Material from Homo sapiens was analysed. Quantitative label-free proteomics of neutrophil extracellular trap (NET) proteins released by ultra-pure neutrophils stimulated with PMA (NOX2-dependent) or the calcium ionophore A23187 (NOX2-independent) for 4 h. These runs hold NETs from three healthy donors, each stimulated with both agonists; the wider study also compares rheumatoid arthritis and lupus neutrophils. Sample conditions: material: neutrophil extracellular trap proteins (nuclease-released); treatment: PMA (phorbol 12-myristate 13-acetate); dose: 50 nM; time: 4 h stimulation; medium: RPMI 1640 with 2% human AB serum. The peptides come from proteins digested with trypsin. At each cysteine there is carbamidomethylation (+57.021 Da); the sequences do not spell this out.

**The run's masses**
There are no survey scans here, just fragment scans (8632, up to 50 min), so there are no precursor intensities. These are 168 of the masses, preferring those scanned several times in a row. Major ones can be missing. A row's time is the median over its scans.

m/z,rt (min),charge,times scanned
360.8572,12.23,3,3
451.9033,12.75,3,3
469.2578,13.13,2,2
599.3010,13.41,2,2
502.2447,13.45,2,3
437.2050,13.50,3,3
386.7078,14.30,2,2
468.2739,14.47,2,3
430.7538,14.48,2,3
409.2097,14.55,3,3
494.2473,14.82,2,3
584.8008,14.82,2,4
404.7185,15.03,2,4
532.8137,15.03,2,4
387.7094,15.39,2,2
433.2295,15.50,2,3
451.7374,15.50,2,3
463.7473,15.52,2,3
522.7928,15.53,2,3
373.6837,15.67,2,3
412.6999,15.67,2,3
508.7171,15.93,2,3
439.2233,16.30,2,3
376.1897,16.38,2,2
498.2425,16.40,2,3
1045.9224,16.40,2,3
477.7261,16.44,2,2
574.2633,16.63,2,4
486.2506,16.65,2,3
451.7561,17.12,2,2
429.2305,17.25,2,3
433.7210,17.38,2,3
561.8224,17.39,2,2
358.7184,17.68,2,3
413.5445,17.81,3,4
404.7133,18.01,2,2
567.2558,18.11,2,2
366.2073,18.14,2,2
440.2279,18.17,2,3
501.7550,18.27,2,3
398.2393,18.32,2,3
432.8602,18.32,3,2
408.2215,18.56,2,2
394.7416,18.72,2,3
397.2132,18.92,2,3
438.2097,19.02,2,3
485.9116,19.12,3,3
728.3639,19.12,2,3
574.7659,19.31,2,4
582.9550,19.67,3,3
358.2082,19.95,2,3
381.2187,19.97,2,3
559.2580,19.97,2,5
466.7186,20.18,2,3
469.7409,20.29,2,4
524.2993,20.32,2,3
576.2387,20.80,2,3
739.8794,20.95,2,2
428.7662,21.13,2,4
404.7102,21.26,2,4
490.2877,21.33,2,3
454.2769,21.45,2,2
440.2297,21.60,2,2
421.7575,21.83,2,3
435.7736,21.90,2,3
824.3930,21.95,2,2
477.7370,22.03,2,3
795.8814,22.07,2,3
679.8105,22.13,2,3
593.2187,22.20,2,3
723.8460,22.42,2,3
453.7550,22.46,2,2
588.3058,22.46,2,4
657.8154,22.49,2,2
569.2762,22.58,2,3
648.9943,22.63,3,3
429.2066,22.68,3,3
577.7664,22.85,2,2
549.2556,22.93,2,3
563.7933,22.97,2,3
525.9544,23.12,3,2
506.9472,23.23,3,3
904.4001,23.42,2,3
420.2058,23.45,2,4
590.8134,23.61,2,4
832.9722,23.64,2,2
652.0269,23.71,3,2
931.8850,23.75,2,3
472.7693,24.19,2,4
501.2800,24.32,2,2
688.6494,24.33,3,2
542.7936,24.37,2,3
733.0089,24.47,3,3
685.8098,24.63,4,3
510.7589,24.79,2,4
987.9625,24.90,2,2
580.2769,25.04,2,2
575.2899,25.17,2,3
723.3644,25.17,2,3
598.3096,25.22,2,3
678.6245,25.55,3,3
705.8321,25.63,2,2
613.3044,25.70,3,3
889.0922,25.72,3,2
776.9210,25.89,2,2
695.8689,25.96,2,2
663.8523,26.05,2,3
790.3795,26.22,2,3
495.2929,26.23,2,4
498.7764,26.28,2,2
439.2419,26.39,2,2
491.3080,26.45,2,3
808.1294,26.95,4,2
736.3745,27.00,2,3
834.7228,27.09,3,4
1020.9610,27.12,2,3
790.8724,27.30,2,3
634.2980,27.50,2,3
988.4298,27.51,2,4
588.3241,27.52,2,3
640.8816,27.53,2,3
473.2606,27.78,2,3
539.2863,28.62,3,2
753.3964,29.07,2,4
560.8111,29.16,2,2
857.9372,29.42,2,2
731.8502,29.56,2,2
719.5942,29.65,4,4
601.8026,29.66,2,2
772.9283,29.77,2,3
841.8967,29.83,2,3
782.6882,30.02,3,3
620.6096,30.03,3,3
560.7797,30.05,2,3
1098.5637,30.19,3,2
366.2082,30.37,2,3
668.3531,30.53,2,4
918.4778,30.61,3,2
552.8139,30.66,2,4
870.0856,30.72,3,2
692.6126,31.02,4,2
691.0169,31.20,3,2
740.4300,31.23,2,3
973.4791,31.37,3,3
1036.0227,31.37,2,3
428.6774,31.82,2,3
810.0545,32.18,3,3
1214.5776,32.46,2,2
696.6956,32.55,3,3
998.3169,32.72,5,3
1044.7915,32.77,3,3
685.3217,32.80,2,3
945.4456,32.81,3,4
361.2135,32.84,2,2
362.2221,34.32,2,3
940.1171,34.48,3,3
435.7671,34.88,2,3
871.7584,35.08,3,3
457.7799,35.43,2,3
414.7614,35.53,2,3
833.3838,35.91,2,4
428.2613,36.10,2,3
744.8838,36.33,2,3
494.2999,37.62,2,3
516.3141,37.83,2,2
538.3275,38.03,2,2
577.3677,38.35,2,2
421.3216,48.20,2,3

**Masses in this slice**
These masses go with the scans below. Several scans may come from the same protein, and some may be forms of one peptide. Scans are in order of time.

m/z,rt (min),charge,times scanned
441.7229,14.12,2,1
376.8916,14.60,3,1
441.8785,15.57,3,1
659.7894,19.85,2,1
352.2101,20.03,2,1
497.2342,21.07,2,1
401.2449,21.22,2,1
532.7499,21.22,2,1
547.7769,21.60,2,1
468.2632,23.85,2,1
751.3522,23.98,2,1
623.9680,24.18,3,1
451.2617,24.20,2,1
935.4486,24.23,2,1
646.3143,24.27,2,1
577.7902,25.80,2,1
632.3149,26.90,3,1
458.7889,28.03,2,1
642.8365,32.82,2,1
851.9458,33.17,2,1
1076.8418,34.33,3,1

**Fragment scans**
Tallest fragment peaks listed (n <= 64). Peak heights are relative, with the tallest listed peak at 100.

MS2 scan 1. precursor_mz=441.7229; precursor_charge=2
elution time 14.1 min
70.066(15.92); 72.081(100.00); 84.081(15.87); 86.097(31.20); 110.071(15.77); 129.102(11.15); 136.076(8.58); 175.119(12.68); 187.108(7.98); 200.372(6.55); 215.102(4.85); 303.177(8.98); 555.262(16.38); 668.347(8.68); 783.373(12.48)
Match: VDLDHQR
Confidence in the match: 99%
Protein: Myosin-9 (MYH9, P35579) (or a close relative)
Annotated peaks: V immonium (72.081); L/I immonium (86.097); y4 (555.262); H immonium (110.071); y1 (175.119); y6 (783.373); y2 (303.177); y5 (668.347); a2 (187.108); b2 (215.102)

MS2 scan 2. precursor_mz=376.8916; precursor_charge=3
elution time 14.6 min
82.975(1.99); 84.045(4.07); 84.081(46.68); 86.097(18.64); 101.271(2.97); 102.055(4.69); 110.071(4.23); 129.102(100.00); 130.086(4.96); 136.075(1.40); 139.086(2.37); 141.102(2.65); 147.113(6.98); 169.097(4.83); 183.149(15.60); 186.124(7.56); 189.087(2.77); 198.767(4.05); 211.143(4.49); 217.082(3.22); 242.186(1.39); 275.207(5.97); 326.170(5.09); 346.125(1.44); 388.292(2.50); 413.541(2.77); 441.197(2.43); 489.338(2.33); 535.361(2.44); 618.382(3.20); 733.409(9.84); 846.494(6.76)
Match: GKPLDETLKK
Confidence in the match: 99%
Protein: Annexin A1 (ANXA1, P04083)
Annotated peaks: y1-18 (129.102); K-17 immonium (84.081); L/I immonium (86.097); y6 (733.409); b2 (186.124); y1 (147.113); y7 (846.494); y2 (275.207); PLD internal (326.170); y1-17 (130.086); b2-17 (169.097); E immonium (102.055); E-18 immonium (84.045); y5 (618.382); y3 (388.292); y4 (489.338); DET internal (346.125)

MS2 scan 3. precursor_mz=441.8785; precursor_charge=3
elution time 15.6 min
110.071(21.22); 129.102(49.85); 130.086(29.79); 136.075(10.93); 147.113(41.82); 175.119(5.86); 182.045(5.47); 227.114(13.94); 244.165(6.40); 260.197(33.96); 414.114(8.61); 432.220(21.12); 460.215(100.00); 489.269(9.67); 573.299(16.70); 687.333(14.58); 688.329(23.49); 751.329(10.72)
Match: SRSEIDM(ox)NDIK
Confidence in the match: 99%
Protein: Annexin A1 (ANXA1, P04083)
Annotated peaks: b4 (460.215); y1-18 (129.102); y1 (147.113); y2 (260.197); y1-17 (130.086); b6 (688.329); a4 (432.220); b5 (573.299); y6-64 (687.333); b2-17 (227.114); y6 (751.329); y4 (489.269)

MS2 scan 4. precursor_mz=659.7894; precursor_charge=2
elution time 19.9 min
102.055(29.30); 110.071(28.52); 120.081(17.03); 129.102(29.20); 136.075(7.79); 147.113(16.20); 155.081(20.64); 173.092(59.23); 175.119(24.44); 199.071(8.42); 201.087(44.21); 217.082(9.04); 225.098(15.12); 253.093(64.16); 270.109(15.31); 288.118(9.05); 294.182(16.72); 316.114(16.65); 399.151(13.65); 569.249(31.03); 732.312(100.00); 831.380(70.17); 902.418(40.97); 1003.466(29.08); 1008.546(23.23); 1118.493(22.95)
Match: AEDTAVYYCAR
Confidence in the match: 99%
Protein: Immunoglobulin alpha-2 heavy chain (P0DOX2) (or a close relative)
Annotated peaks: y5 (732.312); y6 (831.380); a2 (173.092); b2 (201.087); y7 (902.418); y4 (569.249); E immonium (102.055); y8 (1003.466); y1 (175.119); y9 (1118.493); b3 (316.114); b4-18 (399.151); a3 (288.118); DT internal (217.082); DT-18 internal (199.071); Y immonium (136.075)

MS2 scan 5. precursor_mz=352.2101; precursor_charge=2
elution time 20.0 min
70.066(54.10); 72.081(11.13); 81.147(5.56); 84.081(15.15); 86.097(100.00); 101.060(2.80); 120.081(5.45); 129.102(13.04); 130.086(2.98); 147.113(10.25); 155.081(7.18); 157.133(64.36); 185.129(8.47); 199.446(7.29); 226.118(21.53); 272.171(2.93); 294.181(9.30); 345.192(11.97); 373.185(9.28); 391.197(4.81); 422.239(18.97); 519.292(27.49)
Match: ALPGAFK
Confidence in the match: 95%
Protein: Myosin-9 (MYH9, P35579)
Annotated peaks: L/I immonium (86.097); a2 (157.133); P immonium (70.066); y5 (519.292); PGA internal (226.118); y4 (422.239); K-17 immonium (84.081); y1-18 (129.102); y1 (147.113); y2 (294.181); PGAF internal (373.185); b2 (185.129); PG internal (155.081); F immonium (120.081); y1-17 (130.086)

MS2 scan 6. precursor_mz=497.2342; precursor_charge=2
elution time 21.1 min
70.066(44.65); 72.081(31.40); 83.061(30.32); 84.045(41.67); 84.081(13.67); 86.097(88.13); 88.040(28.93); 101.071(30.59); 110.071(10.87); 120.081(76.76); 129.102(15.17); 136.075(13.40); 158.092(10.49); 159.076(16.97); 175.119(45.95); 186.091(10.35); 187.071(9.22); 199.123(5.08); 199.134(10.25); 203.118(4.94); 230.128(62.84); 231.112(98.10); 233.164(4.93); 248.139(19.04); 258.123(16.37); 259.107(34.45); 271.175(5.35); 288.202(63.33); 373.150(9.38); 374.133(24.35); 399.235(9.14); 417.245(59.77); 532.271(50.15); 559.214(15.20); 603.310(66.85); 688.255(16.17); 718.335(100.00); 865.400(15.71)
Match: QFDADELR
Confidence in the match: 99%
Protein: Annexin A1 (ANXA1, P04083)
Annotated peaks: y6 (718.335); L/I immonium (86.097); F immonium (120.081); y5 (603.310); y2 (288.202); y3 (417.245); y4 (532.271); y1 (175.119); E-18 immonium (84.045); b2-17 (259.107); a1 (101.071); D immonium (88.040); b3-17 (374.133); a2 (248.139); DA-28 internal (159.076); b2-18 (258.123); b6-18 (688.255); y7 (865.400); b5-18 (559.214); y1-17 (158.092); b3-18 (373.150); DA internal (187.071); y3-18 (399.235); y2-17 (271.175)

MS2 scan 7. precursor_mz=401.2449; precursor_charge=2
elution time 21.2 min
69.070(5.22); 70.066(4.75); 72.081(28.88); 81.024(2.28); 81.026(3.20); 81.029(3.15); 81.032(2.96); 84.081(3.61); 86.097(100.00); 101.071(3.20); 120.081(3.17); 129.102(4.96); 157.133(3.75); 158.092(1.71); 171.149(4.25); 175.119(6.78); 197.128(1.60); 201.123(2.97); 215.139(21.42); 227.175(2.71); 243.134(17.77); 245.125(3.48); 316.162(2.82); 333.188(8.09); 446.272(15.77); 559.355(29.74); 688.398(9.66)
Match: IEILASR
Confidence in the match: 99%
Protein: Annexin A1 (ANXA1, P04083) (or a close relative)
Annotated peaks: L/I immonium (86.097); y5 (559.355); a2 (215.139); b2 (243.134); y4 (446.272); y6 (688.398); y3 (333.188); y1 (175.119); y2-17 (245.125); y3-17 (316.162); IL internal (227.175); y1-17 (158.092)

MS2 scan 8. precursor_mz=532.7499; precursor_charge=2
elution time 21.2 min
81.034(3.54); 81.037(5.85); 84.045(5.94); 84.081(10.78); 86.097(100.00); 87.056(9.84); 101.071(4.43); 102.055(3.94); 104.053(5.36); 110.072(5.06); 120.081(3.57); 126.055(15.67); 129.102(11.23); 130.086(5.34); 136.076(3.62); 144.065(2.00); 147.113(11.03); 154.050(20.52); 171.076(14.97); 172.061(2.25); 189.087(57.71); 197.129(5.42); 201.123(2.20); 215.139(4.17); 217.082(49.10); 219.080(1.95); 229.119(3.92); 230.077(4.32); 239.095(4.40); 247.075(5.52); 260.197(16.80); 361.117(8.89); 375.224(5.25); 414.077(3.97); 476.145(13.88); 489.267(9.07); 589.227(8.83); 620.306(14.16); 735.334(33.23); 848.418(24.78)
Relative to scan 3, this peptide measures about 259.13 Da lighter. Recurring here: that scan's y1, y2 and y4.
Match: SEIDMNDIK
Confidence in the match: 99%
Protein: Annexin A1 (ANXA1, P04083)
Annotated peaks: L/I immonium (86.097); a2 (189.087); b2 (217.082); y6 (735.334); y7 (848.418); y2 (260.197); y5 (620.306); DMND internal (476.145); y1-18 (129.102); y1 (147.113); K-17 immonium (84.081); N immonium (87.056); y4 (489.267); DMN internal (361.117); E-18 immonium (84.045); DM internal (247.075); M immonium (104.053); y1-17 (130.086); y3 (375.224); ND internal (230.077); E immonium (102.055); ID internal (229.119); ID-28 internal (201.123); DM-28 internal (219.080)

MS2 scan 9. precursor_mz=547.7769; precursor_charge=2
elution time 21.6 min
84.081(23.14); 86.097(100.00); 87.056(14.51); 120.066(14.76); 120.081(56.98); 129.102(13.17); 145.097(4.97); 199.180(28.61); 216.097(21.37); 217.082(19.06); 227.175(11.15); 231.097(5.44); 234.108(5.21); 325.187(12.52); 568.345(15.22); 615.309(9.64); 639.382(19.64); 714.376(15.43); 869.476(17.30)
Match: KGTDVNVFNT
Confidence in the match: 90%
Protein: Annexin A1 (ANXA1, P04083)
Annotated peaks: F immonium (120.081); K-17 immonium (84.081); y2-18 (216.097); y2-17 (217.082); b7 (714.376); y1 (120.066); N immonium (87.056); b6 (615.309); y2 (234.108)

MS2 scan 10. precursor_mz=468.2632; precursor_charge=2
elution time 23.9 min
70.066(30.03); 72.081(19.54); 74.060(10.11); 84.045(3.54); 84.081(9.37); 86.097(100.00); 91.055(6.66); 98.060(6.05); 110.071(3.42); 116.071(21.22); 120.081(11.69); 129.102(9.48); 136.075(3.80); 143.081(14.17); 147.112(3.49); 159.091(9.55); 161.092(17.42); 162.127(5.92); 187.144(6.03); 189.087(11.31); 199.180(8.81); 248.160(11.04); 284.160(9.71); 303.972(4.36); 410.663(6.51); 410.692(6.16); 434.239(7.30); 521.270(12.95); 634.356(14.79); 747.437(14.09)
Match: STLISWTK
Confidence in the match: 99%
Protein: Hexokinase-3 (HK3, P52790)
Annotated peaks: L/I immonium (86.097); a2 (161.092); y5 (634.356); y6 (747.437); y4 (521.270); b2 (189.087); y2 (248.160); T immonium (74.060); b3-18 (284.160); W immonium (159.091); y1-18 (129.102); K-17 immonium (84.081); y3 (434.239); y1 (147.112)

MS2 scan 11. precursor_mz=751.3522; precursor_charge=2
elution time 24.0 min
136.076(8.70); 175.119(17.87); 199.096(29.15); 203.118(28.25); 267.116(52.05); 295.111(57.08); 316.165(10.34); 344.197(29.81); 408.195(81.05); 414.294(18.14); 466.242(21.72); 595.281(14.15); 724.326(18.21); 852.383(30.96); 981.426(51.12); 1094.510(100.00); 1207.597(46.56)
Match: M(ox)FILEQEEYQR
Confidence in the match: 99%
Protein: Myosin-9 (MYH9, P35579) (or a close relative)
Annotated peaks: y8 (1094.510); b3 (408.195); b2 (295.111); a2 (267.116); y7 (981.426); y9 (1207.597); y6 (852.383); b3-64 (344.197); y3 (466.242); y5 (724.326); y1 (175.119); y4 (595.281); Y immonium (136.076)

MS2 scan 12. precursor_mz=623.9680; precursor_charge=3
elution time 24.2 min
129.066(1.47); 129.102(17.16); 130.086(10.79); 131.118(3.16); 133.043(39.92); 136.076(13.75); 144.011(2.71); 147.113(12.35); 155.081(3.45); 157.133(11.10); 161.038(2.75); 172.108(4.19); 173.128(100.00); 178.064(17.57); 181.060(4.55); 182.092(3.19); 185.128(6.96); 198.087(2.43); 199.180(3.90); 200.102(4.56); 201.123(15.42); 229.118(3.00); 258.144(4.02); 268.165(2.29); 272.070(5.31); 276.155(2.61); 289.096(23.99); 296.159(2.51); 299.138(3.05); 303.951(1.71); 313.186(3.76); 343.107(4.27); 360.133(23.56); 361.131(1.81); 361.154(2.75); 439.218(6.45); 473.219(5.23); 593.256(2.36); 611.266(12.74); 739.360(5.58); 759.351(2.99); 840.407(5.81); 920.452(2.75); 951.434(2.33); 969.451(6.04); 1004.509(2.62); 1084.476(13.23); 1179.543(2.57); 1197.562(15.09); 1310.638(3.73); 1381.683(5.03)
Match: SLCQAILDETKGDYEK
Confidence in the match: 99%
Protein: Annexin A1 (ANXA1, P04083)
Annotated peaks: a2 (173.128); C(cam) immonium (133.043); CQ internal (289.096); CQA internal (360.133); y1-18 (129.102); b2 (201.123); y10 (1197.562); Y immonium (136.076); y9 (1084.476); y5 (611.266); y1 (147.113); AI-28 internal (157.133); y1-17 (130.086); AI internal (185.128); y3 (439.218); y8 (969.451); y7 (840.407); y6 (739.360); LCQA internal (473.219); y12 (1381.683); QA internal (200.102); QA-28 internal (172.108); y2-18 (258.144); QAI internal (313.186); y11 (1310.638); LD internal (229.118); b3 (361.154); y2 (276.155); y10-18 (1179.543); y5-18 (593.256); y8-18 (951.434)

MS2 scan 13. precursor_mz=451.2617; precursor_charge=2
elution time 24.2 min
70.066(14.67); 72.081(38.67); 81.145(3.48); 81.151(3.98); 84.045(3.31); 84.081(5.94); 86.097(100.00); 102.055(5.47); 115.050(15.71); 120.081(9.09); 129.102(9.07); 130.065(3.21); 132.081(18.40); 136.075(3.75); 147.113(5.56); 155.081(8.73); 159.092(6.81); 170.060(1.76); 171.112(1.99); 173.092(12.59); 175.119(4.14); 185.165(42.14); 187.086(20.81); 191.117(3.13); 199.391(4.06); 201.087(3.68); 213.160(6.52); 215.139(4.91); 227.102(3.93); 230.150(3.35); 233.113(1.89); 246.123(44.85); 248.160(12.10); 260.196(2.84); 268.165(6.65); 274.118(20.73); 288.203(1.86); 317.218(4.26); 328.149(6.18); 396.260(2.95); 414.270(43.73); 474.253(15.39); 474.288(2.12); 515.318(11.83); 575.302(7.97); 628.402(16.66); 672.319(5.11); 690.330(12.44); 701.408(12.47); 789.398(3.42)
Match: SWITPGLK
Confidence in the match: 98%
Protein: Alpha-1B-glycoprotein (A1BG, P04217)
Annotated peaks: L/I immonium (86.097); a2 (246.123); y4 (414.270); b2 (274.118); y6 (628.402); P immonium (70.066); y5 (515.318); y1-18 (129.102); PG internal (155.081); W immonium (159.092); PGL internal (268.165); K-17 immonium (84.081); y1 (147.113); IT internal (215.139); y3 (317.218); y4-18 (396.260); y2 (260.196); GL internal (171.112)

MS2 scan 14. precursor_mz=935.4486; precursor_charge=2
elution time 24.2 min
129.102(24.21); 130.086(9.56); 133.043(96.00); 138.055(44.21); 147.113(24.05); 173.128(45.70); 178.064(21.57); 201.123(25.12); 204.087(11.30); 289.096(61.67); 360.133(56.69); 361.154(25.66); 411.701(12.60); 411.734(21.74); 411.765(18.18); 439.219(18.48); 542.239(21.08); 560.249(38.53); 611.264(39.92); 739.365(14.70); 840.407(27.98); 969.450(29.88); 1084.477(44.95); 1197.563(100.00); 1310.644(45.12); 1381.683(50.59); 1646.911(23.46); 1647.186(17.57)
The same neutral mass as scan 12, in a different charge state and at about the same time. Shared peaks include that scan's y5, y6, y7, y8, y9, y10, y11 and y12.
Match: SLCQAILDETKGDYEK
Confidence in the match: 99%
Protein: Annexin A1 (ANXA1, P04083)
Annotated peaks: y10 (1197.563); C(cam) immonium (133.043); CQ internal (289.096); CQA internal (360.133); y12 (1381.683); a2 (173.128); y11 (1310.644); y9 (1084.477); y5 (611.264); b5 (560.249); y8 (969.450); y7 (840.407); b3 (361.154); b2 (201.123); y1-18 (129.102); y1 (147.113); b5-18 (542.239); y3 (439.219); y6 (739.365); y1-17 (130.086)

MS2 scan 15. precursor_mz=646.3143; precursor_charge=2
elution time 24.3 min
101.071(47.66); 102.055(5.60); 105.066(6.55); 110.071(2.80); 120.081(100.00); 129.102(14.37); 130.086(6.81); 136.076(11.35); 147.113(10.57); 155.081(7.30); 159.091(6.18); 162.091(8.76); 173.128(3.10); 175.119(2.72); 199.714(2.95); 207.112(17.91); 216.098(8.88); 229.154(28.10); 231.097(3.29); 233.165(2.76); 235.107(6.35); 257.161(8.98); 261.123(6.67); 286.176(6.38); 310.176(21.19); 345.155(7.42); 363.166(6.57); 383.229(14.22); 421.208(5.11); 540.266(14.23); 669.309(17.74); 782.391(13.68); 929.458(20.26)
Match: FSQFLETEYK
Confidence in the match: 99%
Protein: Glycogen phosphorylase, liver form (PYGL, P06737)
Annotated peaks: F immonium (120.081); Q immonium (101.071); y2 (310.176); y7 (929.458); a2 (207.112); y5 (669.309); y1-18 (129.102); y4 (540.266); y6 (782.391); Y immonium (136.076); y1 (147.113); SQ internal (216.098); b3-18 (345.155); y1-17 (130.086); b3 (363.166); b2 (235.107); E immonium (102.055); y3-18 (421.208); ET internal (231.097)

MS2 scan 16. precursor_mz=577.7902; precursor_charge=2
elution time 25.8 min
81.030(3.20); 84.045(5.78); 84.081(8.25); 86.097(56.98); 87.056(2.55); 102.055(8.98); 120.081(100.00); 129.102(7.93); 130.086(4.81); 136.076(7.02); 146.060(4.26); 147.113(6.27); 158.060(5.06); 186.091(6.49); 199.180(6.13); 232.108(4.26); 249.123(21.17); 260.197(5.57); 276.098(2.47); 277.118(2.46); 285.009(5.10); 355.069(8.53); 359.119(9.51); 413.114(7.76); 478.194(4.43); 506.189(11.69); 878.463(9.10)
Match: not identified

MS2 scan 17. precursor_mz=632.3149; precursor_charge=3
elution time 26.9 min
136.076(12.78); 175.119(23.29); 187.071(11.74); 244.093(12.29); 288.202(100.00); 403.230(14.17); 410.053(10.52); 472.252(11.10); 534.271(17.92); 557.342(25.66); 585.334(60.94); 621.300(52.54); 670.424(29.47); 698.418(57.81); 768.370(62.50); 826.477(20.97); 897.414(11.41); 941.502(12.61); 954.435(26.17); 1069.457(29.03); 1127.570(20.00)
Match: IRDSLLQDGEFSMDLR
Confidence in the match: 99%
Protein: Profilin-1 (PFN1, P07737)
Annotated peaks: y2 (288.202); y6 (768.370); b5 (585.334); b6 (698.418); y5 (621.300); a6 (670.424); y9 (1069.457); y8 (954.435); a5 (557.342); y1 (175.119); b7 (826.477); b10 (1127.570); y4 (534.271); y3 (403.230); b8 (941.502); QD internal (244.093); GE internal (187.071); y7 (897.414); b4 (472.252)

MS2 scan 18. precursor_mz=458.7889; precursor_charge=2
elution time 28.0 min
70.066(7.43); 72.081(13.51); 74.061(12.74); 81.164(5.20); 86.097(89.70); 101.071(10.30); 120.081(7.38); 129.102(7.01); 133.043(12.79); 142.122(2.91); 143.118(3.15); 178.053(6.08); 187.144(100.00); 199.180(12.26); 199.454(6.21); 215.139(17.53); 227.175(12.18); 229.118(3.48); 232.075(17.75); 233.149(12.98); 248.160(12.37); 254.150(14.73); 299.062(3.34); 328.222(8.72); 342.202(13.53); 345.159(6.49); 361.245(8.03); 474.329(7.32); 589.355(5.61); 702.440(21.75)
Match: TIIDILTK
Confidence in the match: 99%
Protein: Annexin A1 (ANXA1, P04083)
Annotated peaks: a2 (187.144); L/I immonium (86.097); y6 (702.440); b2 (215.139); IID internal (342.202); a1 (74.061); y2 (248.160); II-28 internal (199.180); II internal (227.175); b3 (328.222); y3 (361.245); y4 (474.329); y1-18 (129.102); y5 (589.355); ID internal (229.118)

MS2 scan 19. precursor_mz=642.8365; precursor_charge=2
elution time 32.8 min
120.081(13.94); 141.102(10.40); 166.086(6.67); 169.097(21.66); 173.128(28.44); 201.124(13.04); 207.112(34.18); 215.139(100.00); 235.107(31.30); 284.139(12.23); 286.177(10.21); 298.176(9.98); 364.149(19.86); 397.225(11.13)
Match: SLPAPWLSM(ox)APV
Confidence in the match: 70%
Protein: Alpha-1B-glycoprotein (A1BG, P04217), if the peptide is right
Annotated peaks: y2 (215.139); a2 (173.128); PA internal (169.097); b2 (201.124); PW internal (284.139); PWL internal (397.225); PA-28 internal (141.102); y3 (286.177); b3 (298.176)

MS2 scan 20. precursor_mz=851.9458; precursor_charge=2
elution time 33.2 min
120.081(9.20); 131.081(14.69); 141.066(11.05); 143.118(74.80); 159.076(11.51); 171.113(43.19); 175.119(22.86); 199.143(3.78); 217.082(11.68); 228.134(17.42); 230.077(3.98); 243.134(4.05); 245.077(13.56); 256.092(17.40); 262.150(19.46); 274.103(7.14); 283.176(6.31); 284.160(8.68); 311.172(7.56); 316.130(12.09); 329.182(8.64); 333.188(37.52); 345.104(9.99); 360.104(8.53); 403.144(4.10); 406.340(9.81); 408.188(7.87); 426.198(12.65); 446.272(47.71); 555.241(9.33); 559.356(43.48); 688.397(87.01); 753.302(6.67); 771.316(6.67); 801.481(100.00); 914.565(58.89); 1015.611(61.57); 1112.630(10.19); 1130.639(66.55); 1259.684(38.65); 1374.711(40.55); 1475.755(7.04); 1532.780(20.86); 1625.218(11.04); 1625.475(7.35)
Relative to scan 7, this peptide measures about 901.40 Da heavier. Recurring here: scan 7's y1, y3, y4, y5 and y6.
Match: GLGTDEDTLIEILASR
Confidence in the match: 99%
Protein: Annexin A1 (ANXA1, P04083)
Annotated peaks: y7 (801.481); y6 (688.397); a2 (143.118); y10 (1130.639); y9 (1015.611); y8 (914.565); y4 (446.272); y5 (559.356); b2 (171.113); y12 (1374.711); y11 (1259.684); y3 (333.188); y1 (175.119); y14 (1532.780); y2 (262.150); b3 (228.134); GTD-18 internal (256.092); GT-28 internal (131.081); DE internal (245.077); b5-18 (426.198); TD internal (217.082); GT internal (159.076); GT-18 internal (141.066); y10-18 (1112.630); b6-18 (555.241); b4 (329.182); DED internal (360.104); b4-18 (311.172); GTD internal (274.103); y13 (1475.755); b8-18 (771.316); GTDE internal (403.144); IE internal (243.134)

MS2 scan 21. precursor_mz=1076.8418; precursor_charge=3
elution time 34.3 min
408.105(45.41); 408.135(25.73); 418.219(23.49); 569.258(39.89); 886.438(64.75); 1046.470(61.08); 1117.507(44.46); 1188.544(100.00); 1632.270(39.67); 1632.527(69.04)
Match: QLISGNLDAPEGGLDAMMQVAACPEEIGWR
Confidence in the match: 60%
Protein: Integrin beta-2 (ITGB2, P05107), if the peptide is right
Annotated peaks: y10 (1188.544); y7 (886.438); y8 (1046.470); y9 (1117.507); PEGGLD internal (569.258); y3 (418.219)

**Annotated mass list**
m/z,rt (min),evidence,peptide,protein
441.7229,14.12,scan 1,VDLDHQR,MYH9 (or a close relative)
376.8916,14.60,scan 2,GKPLDETLKK,ANXA1
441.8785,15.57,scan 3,SRSEIDM(ox)NDIK,ANXA1
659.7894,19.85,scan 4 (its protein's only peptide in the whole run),AEDTAVYYCAR,Immunoglobulin alpha-2 heavy chain (P0DOX2) (or a close relative) (rests on one peptide)
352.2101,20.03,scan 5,ALPGAFK,MYH9
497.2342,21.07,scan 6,QFDADELR,ANXA1
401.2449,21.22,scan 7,IEILASR,ANXA1 (or a close relative)
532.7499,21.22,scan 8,SEIDMNDIK,ANXA1
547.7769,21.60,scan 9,KGTDVNVFNT,ANXA1
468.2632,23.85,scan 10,STLISWTK,HK3
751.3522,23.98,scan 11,M(ox)FILEQEEYQR,MYH9 (or a close relative)
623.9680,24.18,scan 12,SLCQAILDETKGDYEK,ANXA1
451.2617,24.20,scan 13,SWITPGLK,A1BG
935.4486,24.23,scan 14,SLCQAILDETKGDYEK,ANXA1
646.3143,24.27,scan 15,FSQFLETEYK,PYGL
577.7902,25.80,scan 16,not assigned,-
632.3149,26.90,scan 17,IRDSLLQDGEFSMDLR,PFN1
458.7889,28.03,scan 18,TIIDILTK,ANXA1
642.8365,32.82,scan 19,SLPAPWLSM(ox)APV (uncertain),"A1BG, if the peptide is right"
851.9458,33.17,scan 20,GLGTDEDTLIEILASR,ANXA1
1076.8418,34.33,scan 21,QLISGNLDAPEGGLDAMMQVAACPEEIGWR (uncertain),"ITGB2, if the peptide is right"

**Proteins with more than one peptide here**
- Scans 1, 5 and 11: 3 peptides of Myosin-9 (MYH9, P35579). These scans cover residues 484-494, 631-637 and 1427-1433 of its 1960 residues. 2 of the peptides could also come from a close relative.
- Scans 2, 3, 6, 7, 8, 9, 12, 14, 18 and 20: 9 peptides of Annexin A1 (ANXA1, P04083). These scans cover residues 64-71, 89-98, 117-124, 129-144, 214-223, 302-312 and 322-337 of its 346 residues. 1 of the peptides could also come from a close relative.